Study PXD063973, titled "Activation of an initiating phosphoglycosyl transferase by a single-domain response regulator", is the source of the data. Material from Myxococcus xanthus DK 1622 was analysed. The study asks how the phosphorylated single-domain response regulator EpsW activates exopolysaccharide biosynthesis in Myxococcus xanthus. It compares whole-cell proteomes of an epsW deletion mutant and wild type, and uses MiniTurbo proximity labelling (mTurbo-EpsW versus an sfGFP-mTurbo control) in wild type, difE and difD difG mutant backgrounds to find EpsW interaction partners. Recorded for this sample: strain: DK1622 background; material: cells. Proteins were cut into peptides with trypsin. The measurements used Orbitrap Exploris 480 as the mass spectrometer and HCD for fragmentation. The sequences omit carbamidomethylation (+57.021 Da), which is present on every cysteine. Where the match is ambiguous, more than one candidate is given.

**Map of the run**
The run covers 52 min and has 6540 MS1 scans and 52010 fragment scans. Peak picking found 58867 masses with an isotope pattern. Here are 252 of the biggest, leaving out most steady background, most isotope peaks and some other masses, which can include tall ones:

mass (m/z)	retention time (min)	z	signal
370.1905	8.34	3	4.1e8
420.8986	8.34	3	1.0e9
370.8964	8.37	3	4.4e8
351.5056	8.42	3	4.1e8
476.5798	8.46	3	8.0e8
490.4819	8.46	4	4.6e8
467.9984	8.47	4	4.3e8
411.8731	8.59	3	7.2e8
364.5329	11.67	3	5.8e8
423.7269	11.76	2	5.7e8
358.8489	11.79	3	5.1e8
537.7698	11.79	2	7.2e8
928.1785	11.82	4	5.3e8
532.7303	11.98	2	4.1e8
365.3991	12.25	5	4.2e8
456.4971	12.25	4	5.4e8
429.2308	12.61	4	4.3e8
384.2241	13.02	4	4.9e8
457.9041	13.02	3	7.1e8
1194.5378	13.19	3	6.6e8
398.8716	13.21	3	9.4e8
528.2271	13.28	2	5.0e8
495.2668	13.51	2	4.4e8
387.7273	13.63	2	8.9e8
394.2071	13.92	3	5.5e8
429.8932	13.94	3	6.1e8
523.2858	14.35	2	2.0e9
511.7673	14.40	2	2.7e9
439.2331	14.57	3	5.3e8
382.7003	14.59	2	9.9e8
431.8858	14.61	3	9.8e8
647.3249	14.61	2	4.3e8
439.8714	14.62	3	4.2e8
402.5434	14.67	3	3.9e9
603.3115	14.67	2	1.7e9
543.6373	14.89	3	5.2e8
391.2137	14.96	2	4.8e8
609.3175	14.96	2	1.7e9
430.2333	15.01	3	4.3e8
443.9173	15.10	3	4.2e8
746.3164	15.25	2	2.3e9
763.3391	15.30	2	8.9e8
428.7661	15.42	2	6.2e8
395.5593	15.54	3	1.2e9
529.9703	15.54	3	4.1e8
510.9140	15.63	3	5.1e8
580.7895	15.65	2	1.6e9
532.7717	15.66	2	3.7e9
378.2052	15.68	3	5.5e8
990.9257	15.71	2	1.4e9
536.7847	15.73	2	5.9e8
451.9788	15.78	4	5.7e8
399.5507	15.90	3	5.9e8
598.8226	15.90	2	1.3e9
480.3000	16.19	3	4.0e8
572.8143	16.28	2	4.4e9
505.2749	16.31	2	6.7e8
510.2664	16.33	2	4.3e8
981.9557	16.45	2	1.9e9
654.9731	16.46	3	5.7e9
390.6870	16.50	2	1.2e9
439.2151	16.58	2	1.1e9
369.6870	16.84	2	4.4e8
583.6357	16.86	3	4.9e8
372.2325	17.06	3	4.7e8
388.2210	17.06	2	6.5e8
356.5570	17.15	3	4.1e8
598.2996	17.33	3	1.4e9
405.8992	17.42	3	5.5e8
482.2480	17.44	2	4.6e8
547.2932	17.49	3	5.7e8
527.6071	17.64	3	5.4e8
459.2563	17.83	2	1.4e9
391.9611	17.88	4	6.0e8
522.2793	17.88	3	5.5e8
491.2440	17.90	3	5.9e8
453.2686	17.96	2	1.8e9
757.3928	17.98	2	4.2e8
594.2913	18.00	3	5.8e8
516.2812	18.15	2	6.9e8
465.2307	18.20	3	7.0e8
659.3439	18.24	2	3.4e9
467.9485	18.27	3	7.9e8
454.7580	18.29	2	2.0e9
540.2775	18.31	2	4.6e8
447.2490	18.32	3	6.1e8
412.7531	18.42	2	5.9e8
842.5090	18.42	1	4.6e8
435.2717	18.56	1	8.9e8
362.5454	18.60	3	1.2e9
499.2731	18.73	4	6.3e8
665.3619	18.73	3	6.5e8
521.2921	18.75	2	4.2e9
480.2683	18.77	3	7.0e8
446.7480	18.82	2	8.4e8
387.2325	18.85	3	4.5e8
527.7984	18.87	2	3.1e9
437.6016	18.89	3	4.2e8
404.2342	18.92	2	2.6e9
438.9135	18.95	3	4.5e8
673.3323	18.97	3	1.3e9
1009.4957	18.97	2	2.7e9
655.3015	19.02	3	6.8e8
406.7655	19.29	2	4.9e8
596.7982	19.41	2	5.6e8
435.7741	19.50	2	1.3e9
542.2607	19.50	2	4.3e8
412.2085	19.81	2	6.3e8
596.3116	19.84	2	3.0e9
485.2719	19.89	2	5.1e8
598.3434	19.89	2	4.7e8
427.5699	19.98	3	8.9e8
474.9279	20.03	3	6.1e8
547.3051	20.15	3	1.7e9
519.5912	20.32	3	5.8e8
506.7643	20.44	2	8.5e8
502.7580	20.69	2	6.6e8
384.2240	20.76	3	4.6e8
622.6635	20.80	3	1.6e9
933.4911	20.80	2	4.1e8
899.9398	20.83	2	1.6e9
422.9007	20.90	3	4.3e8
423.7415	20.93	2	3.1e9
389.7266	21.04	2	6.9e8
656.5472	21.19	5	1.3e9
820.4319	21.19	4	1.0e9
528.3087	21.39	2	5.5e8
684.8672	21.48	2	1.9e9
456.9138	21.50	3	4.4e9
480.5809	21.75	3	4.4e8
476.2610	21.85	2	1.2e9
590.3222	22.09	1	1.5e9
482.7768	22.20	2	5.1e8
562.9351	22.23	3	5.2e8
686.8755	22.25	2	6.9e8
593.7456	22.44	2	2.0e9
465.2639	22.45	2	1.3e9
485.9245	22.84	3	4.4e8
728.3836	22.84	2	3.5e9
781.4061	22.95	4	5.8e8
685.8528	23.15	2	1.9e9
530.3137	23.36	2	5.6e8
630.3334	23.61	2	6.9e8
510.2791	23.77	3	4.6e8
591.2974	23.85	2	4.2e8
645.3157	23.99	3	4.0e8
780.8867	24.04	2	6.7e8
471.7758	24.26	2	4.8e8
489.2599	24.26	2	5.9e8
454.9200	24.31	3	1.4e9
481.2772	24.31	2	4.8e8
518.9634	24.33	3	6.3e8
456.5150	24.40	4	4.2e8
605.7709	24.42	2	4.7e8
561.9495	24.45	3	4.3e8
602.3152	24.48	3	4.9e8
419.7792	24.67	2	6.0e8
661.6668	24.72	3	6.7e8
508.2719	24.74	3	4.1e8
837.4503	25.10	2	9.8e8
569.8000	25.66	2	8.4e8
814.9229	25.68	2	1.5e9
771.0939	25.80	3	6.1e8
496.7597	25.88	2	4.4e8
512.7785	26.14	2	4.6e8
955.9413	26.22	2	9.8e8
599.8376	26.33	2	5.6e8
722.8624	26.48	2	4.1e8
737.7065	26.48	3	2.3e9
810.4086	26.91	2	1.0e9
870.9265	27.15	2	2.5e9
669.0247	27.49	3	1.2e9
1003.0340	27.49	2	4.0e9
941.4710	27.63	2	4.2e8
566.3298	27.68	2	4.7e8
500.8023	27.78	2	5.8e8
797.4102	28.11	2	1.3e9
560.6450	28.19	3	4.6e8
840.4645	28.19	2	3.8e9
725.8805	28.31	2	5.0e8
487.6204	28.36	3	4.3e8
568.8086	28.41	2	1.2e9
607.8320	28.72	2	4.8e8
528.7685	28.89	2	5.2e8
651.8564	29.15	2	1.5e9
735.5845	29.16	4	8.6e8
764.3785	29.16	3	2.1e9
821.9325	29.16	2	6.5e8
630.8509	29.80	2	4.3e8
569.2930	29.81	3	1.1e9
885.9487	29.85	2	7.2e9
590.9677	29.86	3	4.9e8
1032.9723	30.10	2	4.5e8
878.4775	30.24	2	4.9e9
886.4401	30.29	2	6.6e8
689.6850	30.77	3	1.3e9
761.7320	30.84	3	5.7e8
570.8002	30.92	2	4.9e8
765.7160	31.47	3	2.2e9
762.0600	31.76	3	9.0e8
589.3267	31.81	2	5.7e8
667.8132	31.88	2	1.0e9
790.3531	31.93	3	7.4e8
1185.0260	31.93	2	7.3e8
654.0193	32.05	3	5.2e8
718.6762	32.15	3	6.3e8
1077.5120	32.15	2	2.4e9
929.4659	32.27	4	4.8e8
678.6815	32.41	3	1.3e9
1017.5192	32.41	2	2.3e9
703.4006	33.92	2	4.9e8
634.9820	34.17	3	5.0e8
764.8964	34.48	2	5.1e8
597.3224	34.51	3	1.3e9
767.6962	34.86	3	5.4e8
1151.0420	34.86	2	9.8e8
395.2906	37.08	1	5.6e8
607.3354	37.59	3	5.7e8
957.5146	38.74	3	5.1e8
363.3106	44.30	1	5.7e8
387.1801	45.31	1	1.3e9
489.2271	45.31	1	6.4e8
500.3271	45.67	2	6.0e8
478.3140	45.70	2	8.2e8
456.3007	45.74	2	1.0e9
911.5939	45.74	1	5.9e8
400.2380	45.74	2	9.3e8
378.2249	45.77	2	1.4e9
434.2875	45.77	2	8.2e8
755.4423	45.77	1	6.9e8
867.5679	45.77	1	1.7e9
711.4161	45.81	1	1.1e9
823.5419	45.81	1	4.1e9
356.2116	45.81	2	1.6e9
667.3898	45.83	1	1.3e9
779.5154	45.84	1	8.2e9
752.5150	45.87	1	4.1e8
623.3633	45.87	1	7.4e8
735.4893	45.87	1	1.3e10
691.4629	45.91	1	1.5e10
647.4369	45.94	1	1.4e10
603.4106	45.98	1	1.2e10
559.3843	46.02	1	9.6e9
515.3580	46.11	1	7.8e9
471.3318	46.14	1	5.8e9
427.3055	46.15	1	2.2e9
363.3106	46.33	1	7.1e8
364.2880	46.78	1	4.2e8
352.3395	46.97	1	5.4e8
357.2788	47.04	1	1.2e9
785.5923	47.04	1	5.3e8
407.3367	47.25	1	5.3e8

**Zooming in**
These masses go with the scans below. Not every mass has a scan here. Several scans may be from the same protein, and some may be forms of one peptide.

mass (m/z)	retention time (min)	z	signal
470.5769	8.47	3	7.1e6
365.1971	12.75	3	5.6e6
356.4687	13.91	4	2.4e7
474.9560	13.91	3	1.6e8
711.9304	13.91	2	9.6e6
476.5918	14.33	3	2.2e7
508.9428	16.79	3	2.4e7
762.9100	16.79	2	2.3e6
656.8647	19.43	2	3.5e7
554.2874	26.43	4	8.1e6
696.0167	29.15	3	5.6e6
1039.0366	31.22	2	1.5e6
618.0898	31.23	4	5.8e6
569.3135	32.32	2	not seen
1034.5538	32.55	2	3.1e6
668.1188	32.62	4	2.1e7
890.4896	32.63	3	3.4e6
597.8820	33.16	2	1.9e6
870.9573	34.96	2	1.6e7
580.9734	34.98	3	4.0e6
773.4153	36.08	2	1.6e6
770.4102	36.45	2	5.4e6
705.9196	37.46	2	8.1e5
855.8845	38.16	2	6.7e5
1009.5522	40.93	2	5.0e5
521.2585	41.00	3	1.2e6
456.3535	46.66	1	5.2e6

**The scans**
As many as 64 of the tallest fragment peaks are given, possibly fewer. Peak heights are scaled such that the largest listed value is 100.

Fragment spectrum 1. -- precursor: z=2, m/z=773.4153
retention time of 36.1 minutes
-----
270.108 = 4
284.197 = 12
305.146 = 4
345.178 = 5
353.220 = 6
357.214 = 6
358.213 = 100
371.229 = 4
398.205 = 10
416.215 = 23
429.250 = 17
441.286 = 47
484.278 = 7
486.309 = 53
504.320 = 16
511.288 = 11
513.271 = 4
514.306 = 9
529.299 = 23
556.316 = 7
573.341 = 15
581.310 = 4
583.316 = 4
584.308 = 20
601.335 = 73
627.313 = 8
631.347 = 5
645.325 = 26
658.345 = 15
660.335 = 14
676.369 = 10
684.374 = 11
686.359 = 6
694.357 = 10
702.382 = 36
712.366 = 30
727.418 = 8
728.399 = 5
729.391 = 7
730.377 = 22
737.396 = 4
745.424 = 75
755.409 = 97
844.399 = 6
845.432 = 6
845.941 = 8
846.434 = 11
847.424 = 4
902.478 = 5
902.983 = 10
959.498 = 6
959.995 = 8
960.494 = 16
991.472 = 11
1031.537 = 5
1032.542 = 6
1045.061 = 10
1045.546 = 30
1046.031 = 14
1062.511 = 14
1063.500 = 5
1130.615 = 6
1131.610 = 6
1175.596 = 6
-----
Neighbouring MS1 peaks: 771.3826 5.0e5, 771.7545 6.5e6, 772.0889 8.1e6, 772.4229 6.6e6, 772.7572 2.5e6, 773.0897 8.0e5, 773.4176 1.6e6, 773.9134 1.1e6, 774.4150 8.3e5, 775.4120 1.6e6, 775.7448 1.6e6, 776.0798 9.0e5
Best candidate: GLSILAFADPDAEVK, probability 75%; none of these, probability 25%
Ion assignments:
y6	658.345
y8	844.399
y9	991.472
y10	1062.511
y11	1175.596
b4	371.229
y3-H2O	357.214
b4-H2O	353.220

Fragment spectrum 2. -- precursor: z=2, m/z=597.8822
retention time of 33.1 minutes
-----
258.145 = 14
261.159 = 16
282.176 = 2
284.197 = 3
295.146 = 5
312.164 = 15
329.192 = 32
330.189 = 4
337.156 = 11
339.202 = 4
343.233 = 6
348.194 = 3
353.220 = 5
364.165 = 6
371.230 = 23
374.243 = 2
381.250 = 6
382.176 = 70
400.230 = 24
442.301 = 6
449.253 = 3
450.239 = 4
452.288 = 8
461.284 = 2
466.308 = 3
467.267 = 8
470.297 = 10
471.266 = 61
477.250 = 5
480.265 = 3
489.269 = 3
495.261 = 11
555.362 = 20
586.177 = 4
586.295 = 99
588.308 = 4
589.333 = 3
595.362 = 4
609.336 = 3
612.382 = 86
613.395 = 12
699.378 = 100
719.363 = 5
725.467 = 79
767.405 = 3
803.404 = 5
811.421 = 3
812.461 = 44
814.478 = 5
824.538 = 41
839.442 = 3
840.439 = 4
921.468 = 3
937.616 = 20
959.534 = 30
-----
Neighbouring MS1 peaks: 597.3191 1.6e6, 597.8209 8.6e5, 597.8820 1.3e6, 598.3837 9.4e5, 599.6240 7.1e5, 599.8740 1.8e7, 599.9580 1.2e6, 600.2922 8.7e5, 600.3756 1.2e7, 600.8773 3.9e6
Best candidate: ASVLVLGPLVAR, probability 90%
Ion assignments:
y5	555.362
y6	612.382
y7	725.467
y8	824.538
y9	937.616
b3	258.145
b4	371.230
b5	470.297
y6-NH3	595.362
b4-H2O	353.220
b5-H2O	452.288
a4	343.233
a5	442.301
LVA internal	284.197
LGPL internal	381.250
Looks chimeric with: SFFLLDAAPGR, charge 2, m/z 597.32; its peaks: y3 329.192, b3 382.176, y4 400.230, y5 471.266, b4 495.261, y6 586.295, y7 699.378, y8 812.461, y9 959.534

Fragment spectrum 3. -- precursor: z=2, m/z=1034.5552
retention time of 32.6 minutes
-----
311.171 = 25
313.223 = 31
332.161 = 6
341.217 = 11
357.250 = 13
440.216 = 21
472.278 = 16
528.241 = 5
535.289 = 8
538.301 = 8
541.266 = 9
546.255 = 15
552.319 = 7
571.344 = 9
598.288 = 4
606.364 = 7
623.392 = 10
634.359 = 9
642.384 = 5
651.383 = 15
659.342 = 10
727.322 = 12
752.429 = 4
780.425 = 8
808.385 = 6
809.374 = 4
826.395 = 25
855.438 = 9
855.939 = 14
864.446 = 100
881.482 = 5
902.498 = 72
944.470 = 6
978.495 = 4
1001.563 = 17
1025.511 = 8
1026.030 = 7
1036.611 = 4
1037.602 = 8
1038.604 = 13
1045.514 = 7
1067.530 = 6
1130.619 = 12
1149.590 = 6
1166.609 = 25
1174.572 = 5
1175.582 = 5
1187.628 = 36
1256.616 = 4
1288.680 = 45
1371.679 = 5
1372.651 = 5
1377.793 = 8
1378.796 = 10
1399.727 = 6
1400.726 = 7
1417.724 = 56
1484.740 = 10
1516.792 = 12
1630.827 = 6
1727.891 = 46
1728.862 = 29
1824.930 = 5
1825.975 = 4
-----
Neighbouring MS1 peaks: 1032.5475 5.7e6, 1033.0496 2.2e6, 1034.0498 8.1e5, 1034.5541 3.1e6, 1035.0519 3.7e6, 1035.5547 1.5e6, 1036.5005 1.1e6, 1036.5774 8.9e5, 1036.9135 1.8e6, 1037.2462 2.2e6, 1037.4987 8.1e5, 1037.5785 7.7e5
Best candidate: LGGLPNVETGEVPYAVDIPK, probability 99%
Ion assignments:
y3	357.250
y4	472.278
y5	571.344
y6	642.384
y8	902.498
y9	1001.563
y10	1130.619
y11	1187.628
y12	1288.680
y13	1417.724
y14	1516.792
y15	1630.827
y16	1727.891
y16 2+	864.446
b4	341.217
b6	552.319
b7	651.383
b8	780.425
b9	881.482
b11	1067.530
b12	1166.609
b18	1824.930
y13-H2O	1399.727
y16-H2O 2+	855.438
y16-NH3 2+	855.939
b6-NH3	535.289
b7-NH3	634.359
b12-NH3	1149.590
a4	313.223
a7	623.392
a8	752.429
precursor-NH3 2+	1026.030
PNV internal	311.171
PYA internal	332.161
PNVE internal	440.216
PYAVD internal	546.255
PNVETG internal	598.288
PYAVDI internal	659.342
y13-H2O isotope	1400.726

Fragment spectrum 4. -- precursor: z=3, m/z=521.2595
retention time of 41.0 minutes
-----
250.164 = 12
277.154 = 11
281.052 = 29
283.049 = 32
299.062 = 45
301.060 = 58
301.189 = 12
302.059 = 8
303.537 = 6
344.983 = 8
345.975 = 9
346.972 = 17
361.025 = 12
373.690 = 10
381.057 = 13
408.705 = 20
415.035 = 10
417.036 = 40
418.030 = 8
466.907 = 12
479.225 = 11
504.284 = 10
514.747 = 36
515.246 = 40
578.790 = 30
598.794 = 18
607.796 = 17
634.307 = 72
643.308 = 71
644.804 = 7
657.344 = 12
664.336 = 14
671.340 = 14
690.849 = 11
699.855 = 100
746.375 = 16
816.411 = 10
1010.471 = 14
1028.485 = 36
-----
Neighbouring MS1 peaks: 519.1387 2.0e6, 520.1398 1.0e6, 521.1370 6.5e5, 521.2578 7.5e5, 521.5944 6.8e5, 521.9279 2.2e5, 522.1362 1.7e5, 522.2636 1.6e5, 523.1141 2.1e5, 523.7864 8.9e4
Best candidate: unknown

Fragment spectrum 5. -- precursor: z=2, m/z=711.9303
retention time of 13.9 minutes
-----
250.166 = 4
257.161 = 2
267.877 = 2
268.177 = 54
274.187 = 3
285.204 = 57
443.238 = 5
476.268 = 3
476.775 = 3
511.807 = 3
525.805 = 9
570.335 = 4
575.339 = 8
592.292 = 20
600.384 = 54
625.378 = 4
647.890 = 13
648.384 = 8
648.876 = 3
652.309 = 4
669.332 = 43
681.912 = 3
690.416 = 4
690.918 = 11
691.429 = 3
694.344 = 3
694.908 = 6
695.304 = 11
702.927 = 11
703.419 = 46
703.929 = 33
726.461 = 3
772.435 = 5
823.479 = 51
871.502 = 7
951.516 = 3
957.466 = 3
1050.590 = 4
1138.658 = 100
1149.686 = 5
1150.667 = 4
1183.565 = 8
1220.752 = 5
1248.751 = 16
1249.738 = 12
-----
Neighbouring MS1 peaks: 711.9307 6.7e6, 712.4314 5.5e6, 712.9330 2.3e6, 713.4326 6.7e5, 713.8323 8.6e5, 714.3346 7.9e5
Best candidate: KRPAVVGDQVVVR, probability 99%
Ion assignments:
y2	274.187
y5	600.384
y7	772.435
y8	871.502
y11	1138.658
y12 2+	647.890
b2	285.204
b8	823.479
b9 2+	476.268
b10	1050.590
b10 2+	525.805
b11	1149.686
b11 2+	575.339
b12	1248.751
y2-NH3	257.161
y9-H2O 2+	476.775
b2-NH3	268.177
b7-NH3	691.429
a12	1220.752
precursor-H2O 2+	702.927
precursor-NH3 2+	703.419

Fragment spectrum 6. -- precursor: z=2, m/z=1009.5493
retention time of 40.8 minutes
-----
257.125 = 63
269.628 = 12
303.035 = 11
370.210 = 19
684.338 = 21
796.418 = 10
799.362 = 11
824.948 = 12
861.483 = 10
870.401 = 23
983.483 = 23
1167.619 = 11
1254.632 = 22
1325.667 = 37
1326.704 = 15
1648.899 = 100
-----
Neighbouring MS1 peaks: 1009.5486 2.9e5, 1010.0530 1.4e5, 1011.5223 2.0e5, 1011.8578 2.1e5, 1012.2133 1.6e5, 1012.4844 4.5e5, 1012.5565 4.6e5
Best candidate: NAALPILASALLADGTSTYR, probability 90%
Ion assignments:
y6	684.338
y7	799.362
y8	870.401
y9	983.483
y11	1167.619
y12	1254.632
y13	1325.667
y16	1648.899
y16 2+	824.948
b3	257.125
b4	370.210

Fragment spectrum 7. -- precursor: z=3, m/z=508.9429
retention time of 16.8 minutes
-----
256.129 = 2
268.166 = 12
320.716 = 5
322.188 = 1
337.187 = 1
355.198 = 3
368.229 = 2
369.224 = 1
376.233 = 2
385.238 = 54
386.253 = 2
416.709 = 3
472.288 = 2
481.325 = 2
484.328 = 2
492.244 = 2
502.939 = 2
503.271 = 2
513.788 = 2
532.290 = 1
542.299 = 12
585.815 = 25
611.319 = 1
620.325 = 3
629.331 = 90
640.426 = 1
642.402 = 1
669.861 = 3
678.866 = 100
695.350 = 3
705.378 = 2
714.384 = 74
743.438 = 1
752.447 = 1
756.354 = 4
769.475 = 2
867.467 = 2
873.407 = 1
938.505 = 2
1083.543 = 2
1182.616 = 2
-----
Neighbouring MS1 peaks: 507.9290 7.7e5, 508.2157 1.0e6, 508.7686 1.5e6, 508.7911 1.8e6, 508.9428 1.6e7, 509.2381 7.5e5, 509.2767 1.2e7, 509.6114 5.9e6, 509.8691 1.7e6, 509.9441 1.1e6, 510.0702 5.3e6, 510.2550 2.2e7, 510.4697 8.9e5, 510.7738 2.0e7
Best candidate: PAVSSGAADERVPLR, probability 99%
Ion assignments:
y4	484.328
y5	640.426
y5 2+	320.716
y6	769.475
y6 2+	385.238
y9 2+	513.788
y10 2+	542.299
y11 2+	585.815
y12 2+	629.331
y13 2+	678.866
y14 2+	714.384
b3	268.166
b4	355.198
b9	756.354
y3-NH3	368.229
y6-NH3	752.447
y6-H2O 2+	376.233
y7-NH3	867.467
y8-NH3	938.505
y12-H2O 2+	620.325
y13-H2O 2+	669.861
y14-H2O 2+	705.378
b4-H2O	337.187
precursor-H2O 3+	502.939
precursor-NH3 3+	503.271

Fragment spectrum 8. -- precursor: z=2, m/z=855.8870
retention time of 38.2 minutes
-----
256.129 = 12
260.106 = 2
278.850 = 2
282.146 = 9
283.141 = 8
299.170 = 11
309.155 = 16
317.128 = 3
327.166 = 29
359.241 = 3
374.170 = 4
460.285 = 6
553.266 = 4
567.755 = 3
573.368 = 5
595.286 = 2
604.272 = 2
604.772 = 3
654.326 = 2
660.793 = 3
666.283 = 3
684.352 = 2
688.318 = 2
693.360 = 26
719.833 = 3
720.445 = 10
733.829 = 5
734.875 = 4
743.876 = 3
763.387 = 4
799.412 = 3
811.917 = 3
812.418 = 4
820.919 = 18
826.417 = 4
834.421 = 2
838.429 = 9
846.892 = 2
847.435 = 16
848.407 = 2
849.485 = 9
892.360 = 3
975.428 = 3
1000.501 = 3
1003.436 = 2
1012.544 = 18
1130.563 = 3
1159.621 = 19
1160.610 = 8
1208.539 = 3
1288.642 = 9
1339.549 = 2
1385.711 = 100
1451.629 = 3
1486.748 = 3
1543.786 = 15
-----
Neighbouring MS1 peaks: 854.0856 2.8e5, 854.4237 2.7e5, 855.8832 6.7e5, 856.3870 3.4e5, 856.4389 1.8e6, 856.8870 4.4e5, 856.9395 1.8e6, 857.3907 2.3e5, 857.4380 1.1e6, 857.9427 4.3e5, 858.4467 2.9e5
Best candidate: unassigned
A peptide near this m/z would explain some peaks: APGTPEFYEFITLAR, charge 2, m/z 856.44; its peaks: b4 327.166, y3 359.241, y4 460.285, y5 573.368, y6 720.445, y7 849.485, y8 1012.544, y9 1159.621, y11 1385.711, y13 1543.786

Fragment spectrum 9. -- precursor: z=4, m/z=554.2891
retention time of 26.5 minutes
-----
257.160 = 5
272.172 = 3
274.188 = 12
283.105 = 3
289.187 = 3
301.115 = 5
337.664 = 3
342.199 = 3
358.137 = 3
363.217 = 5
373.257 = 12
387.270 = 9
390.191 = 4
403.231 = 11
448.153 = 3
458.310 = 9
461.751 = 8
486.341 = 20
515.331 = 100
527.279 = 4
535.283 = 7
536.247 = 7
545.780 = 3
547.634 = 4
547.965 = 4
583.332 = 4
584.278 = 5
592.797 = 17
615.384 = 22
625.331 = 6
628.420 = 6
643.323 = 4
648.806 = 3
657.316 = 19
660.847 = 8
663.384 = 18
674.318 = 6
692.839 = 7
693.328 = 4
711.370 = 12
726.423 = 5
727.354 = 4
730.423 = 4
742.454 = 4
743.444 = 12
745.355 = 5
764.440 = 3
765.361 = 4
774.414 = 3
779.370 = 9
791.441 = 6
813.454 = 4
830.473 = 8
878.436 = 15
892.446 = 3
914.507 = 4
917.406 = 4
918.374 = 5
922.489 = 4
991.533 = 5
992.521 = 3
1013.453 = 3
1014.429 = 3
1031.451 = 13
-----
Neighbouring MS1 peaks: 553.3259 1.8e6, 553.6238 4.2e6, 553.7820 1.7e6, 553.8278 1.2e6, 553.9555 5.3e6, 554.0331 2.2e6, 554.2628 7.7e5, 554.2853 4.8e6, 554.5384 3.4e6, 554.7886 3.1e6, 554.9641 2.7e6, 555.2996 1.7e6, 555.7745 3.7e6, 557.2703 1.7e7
Best candidate: KFPHLNANFDEASQELVVR, probability 99%
Ion assignments:
y2	274.188
y3	373.257
y4	486.341
y5	615.384
y6	743.444
y7	830.473
b8	922.489
b8 2+	461.751
b9 2+	535.283
b10 2+	592.797
b11 2+	657.316
b12 2+	692.839
y2-NH3	257.160
y6-NH3	726.423
y6-H2O 2+	363.217
y7-NH3	813.454
b10-NH3 2+	584.278
b11-NH3 2+	648.806
b13-H2O 2+	727.354
Looks chimeric with: LLDQGM[Oxidation]AGDNIGALVR, charge 3, m/z 553.62; its peaks: y3 387.270, y4 458.310, y5 515.331, b5 527.279, y6 628.420, b6 674.318, y7 742.454, b7 745.355, y9 914.507, b9 917.406, b10 1031.451

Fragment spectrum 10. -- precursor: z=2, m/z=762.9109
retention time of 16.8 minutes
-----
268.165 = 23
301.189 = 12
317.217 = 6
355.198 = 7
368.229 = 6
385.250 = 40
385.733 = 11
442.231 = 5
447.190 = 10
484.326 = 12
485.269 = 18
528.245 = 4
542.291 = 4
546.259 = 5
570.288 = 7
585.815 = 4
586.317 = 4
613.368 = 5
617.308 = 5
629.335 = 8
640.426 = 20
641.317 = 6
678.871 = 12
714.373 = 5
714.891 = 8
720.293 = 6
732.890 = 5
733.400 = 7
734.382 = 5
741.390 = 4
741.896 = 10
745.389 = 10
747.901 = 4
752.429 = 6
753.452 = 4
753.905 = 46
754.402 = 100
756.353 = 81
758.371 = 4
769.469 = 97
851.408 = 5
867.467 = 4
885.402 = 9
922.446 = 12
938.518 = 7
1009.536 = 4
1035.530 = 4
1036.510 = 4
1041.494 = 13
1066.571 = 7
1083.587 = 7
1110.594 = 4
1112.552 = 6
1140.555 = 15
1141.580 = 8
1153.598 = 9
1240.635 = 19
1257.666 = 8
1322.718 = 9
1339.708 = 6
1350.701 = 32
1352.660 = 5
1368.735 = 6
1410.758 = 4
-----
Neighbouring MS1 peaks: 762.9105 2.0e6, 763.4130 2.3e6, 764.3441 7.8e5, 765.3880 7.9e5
Same neutral mass as scan 7, in a different charge state and at about the same time. Recurring here: that scan's y4, y5, y6, y10 2+, y11 2+, y12 2+, y13 2+ and y14 2+.
Best candidate: PAVSSGAADERVPLR, probability 99%
Ion assignments:
y3	385.250
y4	484.326
y5	640.426
y6	769.469
y10	1083.587
y10 2+	542.291
y11 2+	585.815
y12	1257.666
y12 2+	629.335
y13 2+	678.871
y14 2+	714.373
b3	268.165
b4	355.198
b5	442.231
b7	570.288
b8	641.317
b9	756.353
b10	885.402
b11	1041.494
b12	1140.555
b14	1350.701
y3-NH3	368.229
y6-NH3	752.429
y7-NH3	867.467
y8-NH3	938.518
y9-NH3	1009.536
y10-NH3	1066.571
y11-NH3	1153.598
y12-NH3	1240.635
y13-NH3	1339.708
y14-NH3	1410.758
precursor-H2O 2+	753.905
precursor-NH3 2+	754.402
y11 2+ isotope	586.317

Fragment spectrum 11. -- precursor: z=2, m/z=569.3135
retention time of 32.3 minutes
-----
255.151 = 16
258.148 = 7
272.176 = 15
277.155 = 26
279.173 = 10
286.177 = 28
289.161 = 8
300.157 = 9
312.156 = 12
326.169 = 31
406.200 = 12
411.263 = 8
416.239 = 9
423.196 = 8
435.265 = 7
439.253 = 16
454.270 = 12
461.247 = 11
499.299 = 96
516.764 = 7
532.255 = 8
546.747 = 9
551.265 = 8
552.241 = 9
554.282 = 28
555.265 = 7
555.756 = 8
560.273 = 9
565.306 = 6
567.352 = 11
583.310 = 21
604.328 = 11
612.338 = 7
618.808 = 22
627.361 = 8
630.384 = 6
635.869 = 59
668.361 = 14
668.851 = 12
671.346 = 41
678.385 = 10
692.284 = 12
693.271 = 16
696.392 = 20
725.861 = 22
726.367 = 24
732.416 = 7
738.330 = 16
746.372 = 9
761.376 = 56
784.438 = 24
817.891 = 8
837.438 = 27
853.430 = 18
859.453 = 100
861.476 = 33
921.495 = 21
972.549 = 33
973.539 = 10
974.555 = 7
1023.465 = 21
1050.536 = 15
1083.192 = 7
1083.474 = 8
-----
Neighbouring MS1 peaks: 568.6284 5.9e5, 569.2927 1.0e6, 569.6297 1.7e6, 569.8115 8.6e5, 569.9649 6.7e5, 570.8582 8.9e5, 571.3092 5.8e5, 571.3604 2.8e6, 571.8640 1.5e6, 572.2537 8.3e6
Best candidate: YLEKPDLLF, probability 99%
Ion assignments:
y2	279.173
y5	604.328
y6	732.416
y7	861.476
y8	974.555
b2	277.155
b3	406.200
b6	746.372
b7	859.453
b8	972.549
PDL internal	326.169
PDLL internal	439.253

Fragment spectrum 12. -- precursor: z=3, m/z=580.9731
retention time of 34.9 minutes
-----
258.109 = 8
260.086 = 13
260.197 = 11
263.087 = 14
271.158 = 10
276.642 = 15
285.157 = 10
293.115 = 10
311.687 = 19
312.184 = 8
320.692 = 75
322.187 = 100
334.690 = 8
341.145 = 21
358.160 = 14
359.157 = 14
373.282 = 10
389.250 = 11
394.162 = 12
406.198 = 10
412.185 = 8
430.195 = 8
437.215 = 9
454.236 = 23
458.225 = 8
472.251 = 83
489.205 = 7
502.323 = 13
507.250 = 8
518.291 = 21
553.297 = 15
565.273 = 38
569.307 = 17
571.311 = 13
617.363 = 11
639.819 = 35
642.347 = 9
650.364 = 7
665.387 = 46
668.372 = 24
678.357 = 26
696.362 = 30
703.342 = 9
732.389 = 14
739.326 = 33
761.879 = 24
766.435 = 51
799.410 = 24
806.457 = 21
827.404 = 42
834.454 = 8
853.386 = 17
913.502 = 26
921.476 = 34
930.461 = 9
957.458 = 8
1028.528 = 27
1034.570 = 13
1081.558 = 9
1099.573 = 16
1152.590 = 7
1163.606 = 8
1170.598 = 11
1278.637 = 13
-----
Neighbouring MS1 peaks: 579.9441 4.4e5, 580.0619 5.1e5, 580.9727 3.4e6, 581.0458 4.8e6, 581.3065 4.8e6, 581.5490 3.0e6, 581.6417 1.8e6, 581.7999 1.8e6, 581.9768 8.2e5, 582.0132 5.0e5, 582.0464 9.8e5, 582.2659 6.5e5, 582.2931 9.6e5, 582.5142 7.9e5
Best candidate: VIDGSVAADFTYEIIK, probability 99%
Ion assignments:
y2	260.197
y3	373.282
y4	502.323
y5	665.387
y6	766.435
y7	913.502
y8	1028.528
y9	1099.573
y10	1170.598
b6	571.311
b7	642.347
y9-H2O	1081.558
y10-H2O	1152.590
b5-H2O	454.236
b6-H2O	553.297
b10-H2O	957.458
AAD internal	258.109
DGS internal	260.086
DGSV internal	359.157
TYE internal	394.162
YEI internal	406.198
FTY internal	412.185
Looks chimeric with: AGTKNPVMMLDEIDKLGADFR, charge 4, m/z 581.05; its peaks: y2 322.187, y3 437.215, b5 472.251, y5 565.273, b6 569.307, b7 668.372, y6 678.357, b8 799.410, y7 806.457, y8 921.476, y9 1034.570, y10 1163.606, y11 1278.637

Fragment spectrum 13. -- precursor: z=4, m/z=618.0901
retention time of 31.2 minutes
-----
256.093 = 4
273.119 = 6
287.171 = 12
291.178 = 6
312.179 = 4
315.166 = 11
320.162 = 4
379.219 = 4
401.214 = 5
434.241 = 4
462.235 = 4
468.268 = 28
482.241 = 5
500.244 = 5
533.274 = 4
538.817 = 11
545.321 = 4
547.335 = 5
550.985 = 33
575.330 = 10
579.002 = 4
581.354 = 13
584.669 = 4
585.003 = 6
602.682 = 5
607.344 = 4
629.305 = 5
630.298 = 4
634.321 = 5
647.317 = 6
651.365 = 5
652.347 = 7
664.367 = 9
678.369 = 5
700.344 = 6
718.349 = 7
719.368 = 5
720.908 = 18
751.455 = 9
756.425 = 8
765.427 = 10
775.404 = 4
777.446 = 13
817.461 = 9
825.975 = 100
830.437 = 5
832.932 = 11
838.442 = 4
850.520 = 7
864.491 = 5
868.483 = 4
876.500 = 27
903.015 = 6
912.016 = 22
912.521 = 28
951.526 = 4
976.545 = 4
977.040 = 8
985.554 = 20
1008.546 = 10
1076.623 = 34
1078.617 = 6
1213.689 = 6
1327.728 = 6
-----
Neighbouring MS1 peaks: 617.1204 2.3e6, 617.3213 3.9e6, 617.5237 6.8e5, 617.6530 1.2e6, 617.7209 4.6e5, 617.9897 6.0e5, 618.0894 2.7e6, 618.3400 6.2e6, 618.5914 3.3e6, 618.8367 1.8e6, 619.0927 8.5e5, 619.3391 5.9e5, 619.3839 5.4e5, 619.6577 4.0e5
Best candidate: GQSGGLFATPIINHPEVGILGVHR, probability 99%
Ion assignments:
y2	312.179
y4	468.268
y5	581.354
y5 2+	291.178
y7	751.455
y8	850.520
y10	1076.623
y10 2+	538.817
y11	1213.689
y11 2+	607.344
y12	1327.728
y12 2+	664.367
y13 2+	720.908
y14 2+	777.446
y15 2+	825.975
y15 3+	550.985
y16 2+	876.500
y16 3+	584.669
y17 2+	912.016
y18 2+	985.554
b3	273.119
b6	500.244
b7	647.317
b8	718.349
y15-NH3 2+	817.461
y17-H2O 2+	903.015
y18-H2O 2+	976.545
y18-NH3 2+	977.040
b3-NH3	256.093
b6-H2O	482.241
b7-H2O	629.305
b7-NH3	630.298
b8-H2O	700.344
SGGL internal	315.166
FAT internal	320.162
PIINH internal	575.330
y16 3+ isotope	585.003
y17 2+ isotope	912.521

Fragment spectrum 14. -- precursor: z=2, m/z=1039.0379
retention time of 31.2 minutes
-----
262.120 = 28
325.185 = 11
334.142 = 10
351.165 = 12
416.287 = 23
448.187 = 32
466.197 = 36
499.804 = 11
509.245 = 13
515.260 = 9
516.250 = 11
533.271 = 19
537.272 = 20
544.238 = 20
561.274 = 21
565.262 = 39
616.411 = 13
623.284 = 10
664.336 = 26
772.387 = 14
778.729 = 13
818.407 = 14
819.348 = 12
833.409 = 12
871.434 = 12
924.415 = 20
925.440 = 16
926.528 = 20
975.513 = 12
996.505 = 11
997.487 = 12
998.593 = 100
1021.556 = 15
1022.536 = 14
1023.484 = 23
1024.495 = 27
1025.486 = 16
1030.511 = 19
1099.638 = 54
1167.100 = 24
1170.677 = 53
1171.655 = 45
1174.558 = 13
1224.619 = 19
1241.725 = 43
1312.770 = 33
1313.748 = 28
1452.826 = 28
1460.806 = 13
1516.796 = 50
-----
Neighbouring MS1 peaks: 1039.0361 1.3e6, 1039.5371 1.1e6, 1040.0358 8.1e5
Best candidate: GEFNIGM[Oxidation]AAATPDGLTVAVVK, probability 99%
Ion assignments:
y4	416.287
y6	616.411
y10	998.593
y10 2+	499.804
y11	1099.638
y12	1170.677
y13	1241.725
y14	1312.770
y16	1516.796
b3	334.142
b4	448.187
b5	561.274
y16-CH4SO	1452.826
b5-NH3	544.238
b8-NH3	819.348
precursor-NH3 2+	1030.511
FN internal	262.120

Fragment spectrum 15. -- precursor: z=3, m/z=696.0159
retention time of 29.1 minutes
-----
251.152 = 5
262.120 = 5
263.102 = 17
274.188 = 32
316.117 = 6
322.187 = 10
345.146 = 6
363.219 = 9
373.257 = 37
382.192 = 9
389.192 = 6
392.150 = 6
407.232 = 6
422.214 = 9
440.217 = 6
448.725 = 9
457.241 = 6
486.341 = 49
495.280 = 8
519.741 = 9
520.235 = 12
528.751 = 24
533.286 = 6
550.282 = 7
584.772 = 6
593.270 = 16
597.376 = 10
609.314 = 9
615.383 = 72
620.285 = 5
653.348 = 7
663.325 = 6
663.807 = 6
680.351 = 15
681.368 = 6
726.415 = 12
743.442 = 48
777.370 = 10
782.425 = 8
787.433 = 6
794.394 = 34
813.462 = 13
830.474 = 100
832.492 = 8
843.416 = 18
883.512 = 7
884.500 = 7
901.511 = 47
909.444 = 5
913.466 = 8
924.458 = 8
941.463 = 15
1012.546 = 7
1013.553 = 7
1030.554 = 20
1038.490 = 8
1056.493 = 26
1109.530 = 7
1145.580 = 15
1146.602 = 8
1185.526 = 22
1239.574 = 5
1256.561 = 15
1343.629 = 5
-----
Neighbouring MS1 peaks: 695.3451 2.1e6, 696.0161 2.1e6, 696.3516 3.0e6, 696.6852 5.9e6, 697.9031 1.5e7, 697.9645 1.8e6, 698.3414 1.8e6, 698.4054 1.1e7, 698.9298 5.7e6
Against scan 9, the neutral mass is about 128.10 Da lighter. Recurring here: scan 9's y2, y3, y4, y5, y6 and y7. Moved by the same mass, divided by the ion's charge: scan 9's b8 to 794.394 (b7 here), b10 2+ to 528.751 (b9 2+ here), b11 2+ to 593.270 (b10 2+ here).
Best candidate: FPHLNANFDEASQELVVR, probability 99%
Ion assignments:
y2	274.188
y3	373.257
y4	486.341
y5	615.383
y6	743.442
y7	830.474
y8	901.511
y9	1030.554
y10	1145.580
b3	382.192
b5	609.314
b6	680.351
b7	794.394
b8	941.463
b9	1056.493
b9 2+	528.751
b10	1185.526
b10 2+	593.270
b11	1256.561
y5-H2O	597.376
y6-NH3	726.415
y6-H2O 2+	363.219
y9-H2O	1012.546
b6-NH3	663.325
b7-NH3	777.370
b7-NH3 2+	389.192
b9-H2O	1038.490
b9-H2O 2+	519.741
b9-NH3 2+	520.235
a8	913.466
HL internal	251.152
NF internal	262.120
FD internal	263.102
PHLNA internal	533.286
y9-H2O isotope	1013.553

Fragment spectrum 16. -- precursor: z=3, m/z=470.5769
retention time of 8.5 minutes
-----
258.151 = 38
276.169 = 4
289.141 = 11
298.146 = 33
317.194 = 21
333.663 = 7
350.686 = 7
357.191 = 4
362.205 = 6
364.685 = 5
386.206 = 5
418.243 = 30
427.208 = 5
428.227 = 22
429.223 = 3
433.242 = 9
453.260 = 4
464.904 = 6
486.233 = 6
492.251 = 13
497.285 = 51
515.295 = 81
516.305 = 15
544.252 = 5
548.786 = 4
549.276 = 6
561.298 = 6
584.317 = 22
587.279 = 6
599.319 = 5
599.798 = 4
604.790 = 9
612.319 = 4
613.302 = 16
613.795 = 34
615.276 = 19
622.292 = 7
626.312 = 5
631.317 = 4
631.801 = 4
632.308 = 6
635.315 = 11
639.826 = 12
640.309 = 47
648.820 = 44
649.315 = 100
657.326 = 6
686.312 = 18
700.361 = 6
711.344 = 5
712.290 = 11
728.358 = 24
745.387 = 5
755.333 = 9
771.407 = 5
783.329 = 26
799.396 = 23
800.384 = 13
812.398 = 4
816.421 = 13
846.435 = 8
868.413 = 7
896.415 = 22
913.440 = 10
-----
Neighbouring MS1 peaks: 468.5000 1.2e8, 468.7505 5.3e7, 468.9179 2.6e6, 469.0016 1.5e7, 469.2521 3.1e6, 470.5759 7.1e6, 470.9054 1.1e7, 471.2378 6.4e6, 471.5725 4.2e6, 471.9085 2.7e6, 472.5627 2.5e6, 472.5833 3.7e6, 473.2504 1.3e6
Best candidate: GGQALHGEVQASGAK, probability 90%
Ion assignments:
y4	362.205
y5	433.242
y6	561.298
y9	846.435
y10 2+	492.251
y12 2+	584.317
b14 2+	632.308
y8-H2O	771.407
y8-H2O 2+	386.206
y13-NH3 2+	639.826
precursor-NH3 3+	464.904

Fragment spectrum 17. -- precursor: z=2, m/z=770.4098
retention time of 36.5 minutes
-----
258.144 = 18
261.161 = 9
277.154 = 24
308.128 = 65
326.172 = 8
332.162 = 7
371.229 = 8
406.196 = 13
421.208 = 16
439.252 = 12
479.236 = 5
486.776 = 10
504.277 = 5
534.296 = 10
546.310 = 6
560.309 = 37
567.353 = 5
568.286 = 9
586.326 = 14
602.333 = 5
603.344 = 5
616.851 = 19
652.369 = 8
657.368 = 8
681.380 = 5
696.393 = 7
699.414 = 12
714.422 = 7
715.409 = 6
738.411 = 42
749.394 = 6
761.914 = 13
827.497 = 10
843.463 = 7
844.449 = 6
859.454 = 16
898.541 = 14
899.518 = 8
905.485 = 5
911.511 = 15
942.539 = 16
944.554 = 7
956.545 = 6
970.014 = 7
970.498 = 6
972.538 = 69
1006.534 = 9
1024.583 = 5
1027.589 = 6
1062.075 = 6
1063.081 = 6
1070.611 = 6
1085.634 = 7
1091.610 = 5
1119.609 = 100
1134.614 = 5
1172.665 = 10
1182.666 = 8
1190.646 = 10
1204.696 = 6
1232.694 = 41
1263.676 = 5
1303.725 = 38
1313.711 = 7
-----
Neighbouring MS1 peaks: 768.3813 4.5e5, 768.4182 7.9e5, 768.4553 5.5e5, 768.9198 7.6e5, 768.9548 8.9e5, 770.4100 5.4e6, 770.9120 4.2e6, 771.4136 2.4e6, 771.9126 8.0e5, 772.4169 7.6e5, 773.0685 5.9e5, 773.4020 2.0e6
Relative to scan 11, this peptide measures about 402.19 Da heavier. Shared peaks include that scan's b2, b3, b7 and b8. Moved by the same mass: that scan's y5 to 1006.534 (y9 here), y6 to 1134.614 (y10 here), y7 to 1263.676 (y11 here).
Best candidate: YLEKPDLLFLAM[Oxidation]A, probability 99%
Ion assignments:
y3	308.128
y4	421.208
y5	568.286
y9	1006.534
y10	1134.614
y11	1263.676
b2	277.154
b3	406.196
b4	534.296
b7	859.454
b8	972.538
b8 2+	486.776
b9	1119.609
b9 2+	560.309
b10	1232.694
b10 2+	616.851
b11	1303.725
b11 2+	652.369
a9	1091.610
a10	1204.696
precursor-CH4SO 2+	738.411
EK internal	258.144
LF internal	261.161
PDL internal	326.172
LAM[Oxidation] internal	332.162
LEK internal	371.229
PDLLF internal	586.326

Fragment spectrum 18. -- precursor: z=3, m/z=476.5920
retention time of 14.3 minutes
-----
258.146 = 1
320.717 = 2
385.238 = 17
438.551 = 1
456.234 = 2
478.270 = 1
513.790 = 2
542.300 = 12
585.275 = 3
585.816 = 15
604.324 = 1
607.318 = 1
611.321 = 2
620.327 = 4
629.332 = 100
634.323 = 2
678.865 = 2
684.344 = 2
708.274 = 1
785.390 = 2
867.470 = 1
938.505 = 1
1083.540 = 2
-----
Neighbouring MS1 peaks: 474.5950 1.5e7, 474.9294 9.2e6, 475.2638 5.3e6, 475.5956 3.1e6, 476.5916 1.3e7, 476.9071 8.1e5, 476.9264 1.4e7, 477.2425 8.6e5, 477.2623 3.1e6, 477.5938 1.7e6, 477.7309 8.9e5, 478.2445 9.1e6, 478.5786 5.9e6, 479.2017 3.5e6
Against scan 7, this peptide measures about 97.05 Da lighter. Recurring here: scan 7's y5 2+, y6 2+, y9 2+, y10 2+, y11 2+, y12 2+ and y13 2+. Moved by the same mass: scan 7's b4 to 258.146 (b3 here).
Best candidate: AVSSGAADERVPLR, probability 99%
Ion assignments:
y5 2+	320.717
y6 2+	385.238
y8 2+	478.270
y9 2+	513.790
y10 2+	542.300
y11 2+	585.816
y12 2+	629.332
y13 2+	678.865
b3	258.146
y7-NH3	867.470
y8-NH3	938.505
y12-H2O 2+	620.327

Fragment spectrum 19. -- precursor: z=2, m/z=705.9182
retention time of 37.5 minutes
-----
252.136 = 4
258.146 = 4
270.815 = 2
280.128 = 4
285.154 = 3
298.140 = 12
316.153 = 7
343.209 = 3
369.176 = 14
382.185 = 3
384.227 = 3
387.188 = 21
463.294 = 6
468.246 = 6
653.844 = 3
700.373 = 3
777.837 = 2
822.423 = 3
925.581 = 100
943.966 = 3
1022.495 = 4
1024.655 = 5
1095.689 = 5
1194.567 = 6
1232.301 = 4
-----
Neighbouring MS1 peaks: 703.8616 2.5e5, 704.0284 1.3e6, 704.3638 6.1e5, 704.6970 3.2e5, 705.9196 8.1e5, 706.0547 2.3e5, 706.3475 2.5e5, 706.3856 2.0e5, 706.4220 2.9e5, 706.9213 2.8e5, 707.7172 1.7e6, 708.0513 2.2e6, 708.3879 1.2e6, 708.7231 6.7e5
Best candidate: ESVAVPVALLSGLR, probability 60%; none of these, probability 40%
Ion assignments:
y9	925.581
y9 2+	463.294
y10	1024.655
y11	1095.689
b3	316.153
b4	387.188
b3-H2O	298.140
b4-H2O	369.176
b5-H2O	468.246
SVA internal	258.146

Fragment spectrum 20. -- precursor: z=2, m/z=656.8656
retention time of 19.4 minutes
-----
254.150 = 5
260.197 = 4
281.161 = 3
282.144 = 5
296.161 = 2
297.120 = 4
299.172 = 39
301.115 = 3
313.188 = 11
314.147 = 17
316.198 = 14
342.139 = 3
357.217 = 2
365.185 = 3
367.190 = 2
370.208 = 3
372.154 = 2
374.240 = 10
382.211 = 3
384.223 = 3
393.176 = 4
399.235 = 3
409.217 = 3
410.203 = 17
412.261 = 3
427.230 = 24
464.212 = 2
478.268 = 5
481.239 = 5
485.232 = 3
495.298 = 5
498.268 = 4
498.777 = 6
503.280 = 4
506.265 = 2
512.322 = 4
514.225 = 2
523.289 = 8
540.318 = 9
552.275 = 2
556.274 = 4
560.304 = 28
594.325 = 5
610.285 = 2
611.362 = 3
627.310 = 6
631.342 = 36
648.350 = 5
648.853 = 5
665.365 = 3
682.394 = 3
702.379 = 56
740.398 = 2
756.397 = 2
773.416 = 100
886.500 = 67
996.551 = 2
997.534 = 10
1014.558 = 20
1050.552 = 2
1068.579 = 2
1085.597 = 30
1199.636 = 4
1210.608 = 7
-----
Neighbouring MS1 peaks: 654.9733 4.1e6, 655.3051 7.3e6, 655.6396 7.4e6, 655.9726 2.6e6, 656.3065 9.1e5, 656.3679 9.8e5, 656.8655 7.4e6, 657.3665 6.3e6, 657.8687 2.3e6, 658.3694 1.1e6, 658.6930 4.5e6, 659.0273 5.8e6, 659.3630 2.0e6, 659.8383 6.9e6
Best candidate: LNAQLAAAGENIK, probability 99%
Ion assignments:
y2	260.197
y3	374.240
y4	503.280
y5	560.304
y6	631.342
y7	702.379
y8	773.416
y9	886.500
y10	1014.558
y11	1085.597
y12	1199.636
b3	299.172
b4	427.230
b5	540.318
b7	682.394
y3-NH3	357.217
y10-H2O	996.551
y10-NH3	997.534
y10-H2O 2+	498.777
y11-NH3	1068.579
b3-H2O	281.161
b3-NH3	282.144
b4-H2O	409.217
b4-NH3	410.203
b5-NH3	523.289
b6-NH3	594.325
b7-NH3	665.365
a4	399.235
a5	512.322
precursor-NH3 2+	648.350
GEN internal	301.115
AQL internal	313.188
NAQ internal	314.147
AGEN internal	372.154
AQLA internal	384.223
precursor-NH3 2+ isotope	648.853

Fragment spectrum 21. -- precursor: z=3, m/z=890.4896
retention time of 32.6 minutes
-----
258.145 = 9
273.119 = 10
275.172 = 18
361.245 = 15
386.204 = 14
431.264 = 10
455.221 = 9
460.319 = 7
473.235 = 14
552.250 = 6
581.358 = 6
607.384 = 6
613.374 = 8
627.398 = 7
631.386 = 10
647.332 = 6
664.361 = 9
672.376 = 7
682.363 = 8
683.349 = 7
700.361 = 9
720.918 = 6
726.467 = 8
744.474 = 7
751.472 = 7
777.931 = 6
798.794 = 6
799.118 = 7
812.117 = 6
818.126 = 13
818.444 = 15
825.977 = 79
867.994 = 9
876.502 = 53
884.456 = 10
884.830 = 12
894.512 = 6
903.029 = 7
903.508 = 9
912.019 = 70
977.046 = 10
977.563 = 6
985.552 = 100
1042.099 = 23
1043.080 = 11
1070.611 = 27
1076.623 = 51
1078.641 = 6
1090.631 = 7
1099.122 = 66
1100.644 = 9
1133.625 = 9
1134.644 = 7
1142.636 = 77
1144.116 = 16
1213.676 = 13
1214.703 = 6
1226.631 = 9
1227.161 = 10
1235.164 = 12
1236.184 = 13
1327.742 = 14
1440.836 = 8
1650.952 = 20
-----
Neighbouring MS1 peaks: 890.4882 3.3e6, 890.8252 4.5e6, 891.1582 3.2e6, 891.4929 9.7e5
Relative to scan 13, this peptide measures about 200.12 Da heavier. Recurring here: that scan's y11, y12, y12 2+, y13 2+, y15 2+, y16 2+, y17 2+ and y18 2+. Shifted by that mass: scan 13's b3 to 473.235 (b5 here), b6 to 700.361 (b8 here).
Best candidate: SLGQSGGLFATPIINHPEVGILGVHR, probability 99%
Ion assignments:
y5	581.358
y7	751.472
y10	1076.623
y11	1213.676
y12	1327.742
y12 2+	664.361
y13 2+	720.918
y15	1650.952
y15 2+	825.977
y16 2+	876.502
y17 2+	912.019
y18 2+	985.552
y19 2+	1042.099
y20 2+	1070.611
y21 2+	1099.122
y22 2+	1142.636
y24 2+	1235.164
b3	258.145
b4	386.204
b5	473.235
b8	700.361
y16-NH3 2+	867.994
y17-H2O 2+	903.029
y17-NH3 2+	903.508
y18-NH3 2+	977.046
y22-H2O 2+	1133.625
b5-H2O	455.221
b8-H2O	682.363
b8-NH3	683.349
precursor-NH3 3+	884.830
GQS internal	273.119

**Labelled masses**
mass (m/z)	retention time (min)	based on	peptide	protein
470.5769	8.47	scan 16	GGQALHGEVQASGAK	murA
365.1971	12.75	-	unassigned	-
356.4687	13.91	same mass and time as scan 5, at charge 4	KRPAVVGDQVVVR	Dihydrolipoamide acetyltransferase component of pyruvate dehydrogenase complex (Q1D4N1)
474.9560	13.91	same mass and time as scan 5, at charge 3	KRPAVVGDQVVVR	Dihydrolipoamide acetyltransferase component of pyruvate dehydrogenase complex (Q1D4N1)
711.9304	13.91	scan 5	KRPAVVGDQVVVR	Dihydrolipoamide acetyltransferase component of pyruvate dehydrogenase complex (Q1D4N1)
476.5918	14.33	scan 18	AVSSGAADERVPLR	Dihydrolipoamide acetyltransferase component of pyruvate dehydrogenase complex (Q1D4N1)
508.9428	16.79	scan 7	PAVSSGAADERVPLR	Dihydrolipoamide acetyltransferase component of pyruvate dehydrogenase complex (Q1D4N1)
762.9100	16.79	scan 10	PAVSSGAADERVPLR	Dihydrolipoamide acetyltransferase component of pyruvate dehydrogenase complex (Q1D4N1)
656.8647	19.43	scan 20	LNAQLAAAGENIK	Dihydrolipoamide acetyltransferase component of pyruvate dehydrogenase complex (Q1D4N1)
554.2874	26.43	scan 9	KFPHLNANFDEASQELVVR	Dihydrolipoamide acetyltransferase component of pyruvate dehydrogenase complex (Q1D4N1)
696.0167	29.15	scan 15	FPHLNANFDEASQELVVR	Dihydrolipoamide acetyltransferase component of pyruvate dehydrogenase complex (Q1D4N1)
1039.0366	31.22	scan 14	GEFNIGM[Oxidation]AAATPDGLTVAVVK	Dihydrolipoamide acetyltransferase component of pyruvate dehydrogenase complex (Q1D4N1)
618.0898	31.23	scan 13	GQSGGLFATPIINHPEVGILGVHR	Dihydrolipoamide acetyltransferase component of pyruvate dehydrogenase complex (Q1D4N1)
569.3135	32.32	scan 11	YLEKPDLLF	Dihydrolipoamide acetyltransferase component of pyruvate dehydrogenase complex (Q1D4N1)
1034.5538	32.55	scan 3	LGGLPNVETGEVPYAVDIPK	cydA
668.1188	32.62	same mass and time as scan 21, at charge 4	SLGQSGGLFATPIINHPEVGILGVHR	Dihydrolipoamide acetyltransferase component of pyruvate dehydrogenase complex (Q1D4N1)
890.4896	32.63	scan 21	SLGQSGGLFATPIINHPEVGILGVHR	Dihydrolipoamide acetyltransferase component of pyruvate dehydrogenase complex (Q1D4N1)
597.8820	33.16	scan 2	ASVLVLGPLVAR	murA
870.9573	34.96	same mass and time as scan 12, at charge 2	VIDGSVAADFTYEIIK	Dihydrolipoamide acetyltransferase component of pyruvate dehydrogenase complex (Q1D4N1)
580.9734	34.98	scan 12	VIDGSVAADFTYEIIK	Dihydrolipoamide acetyltransferase component of pyruvate dehydrogenase complex (Q1D4N1)
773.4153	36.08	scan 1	GLSILAFADPDAEVK (uncertain)	cydA, if the peptide is right
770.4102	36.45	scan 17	YLEKPDLLFLAM[Oxidation]A	Dihydrolipoamide acetyltransferase component of pyruvate dehydrogenase complex (Q1D4N1)
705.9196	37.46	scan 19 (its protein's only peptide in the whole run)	ESVAVPVALLSGLR (uncertain)	recO, if the peptide is right (rests on one peptide)
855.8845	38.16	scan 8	unassigned	-
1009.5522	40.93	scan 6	NAALPILASALLADGTSTYR	murA
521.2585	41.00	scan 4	unassigned	-
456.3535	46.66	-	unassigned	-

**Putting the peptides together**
- Scans 2, 6 and 16: 3 peptides of UDP-N-acetylglucosamine 1-carboxyvinyltransferase (murA, Q1D2Q7). These scans cover residues 8-42 and 96-107 of its 420 residues.
- Scans 5, 7, 9, 10, 11, 12, 13, 14, 15, 17, 18, 20 and 21: 12 peptides of Dihydrolipoamide acetyltransferase component of pyruvate dehydrogenase complex (MXAN_4217, Q1D4N1). These scans cover residues 175-189, 227-239, 256-295, 335-360, 363-375 and 388-416 of its 416 residues.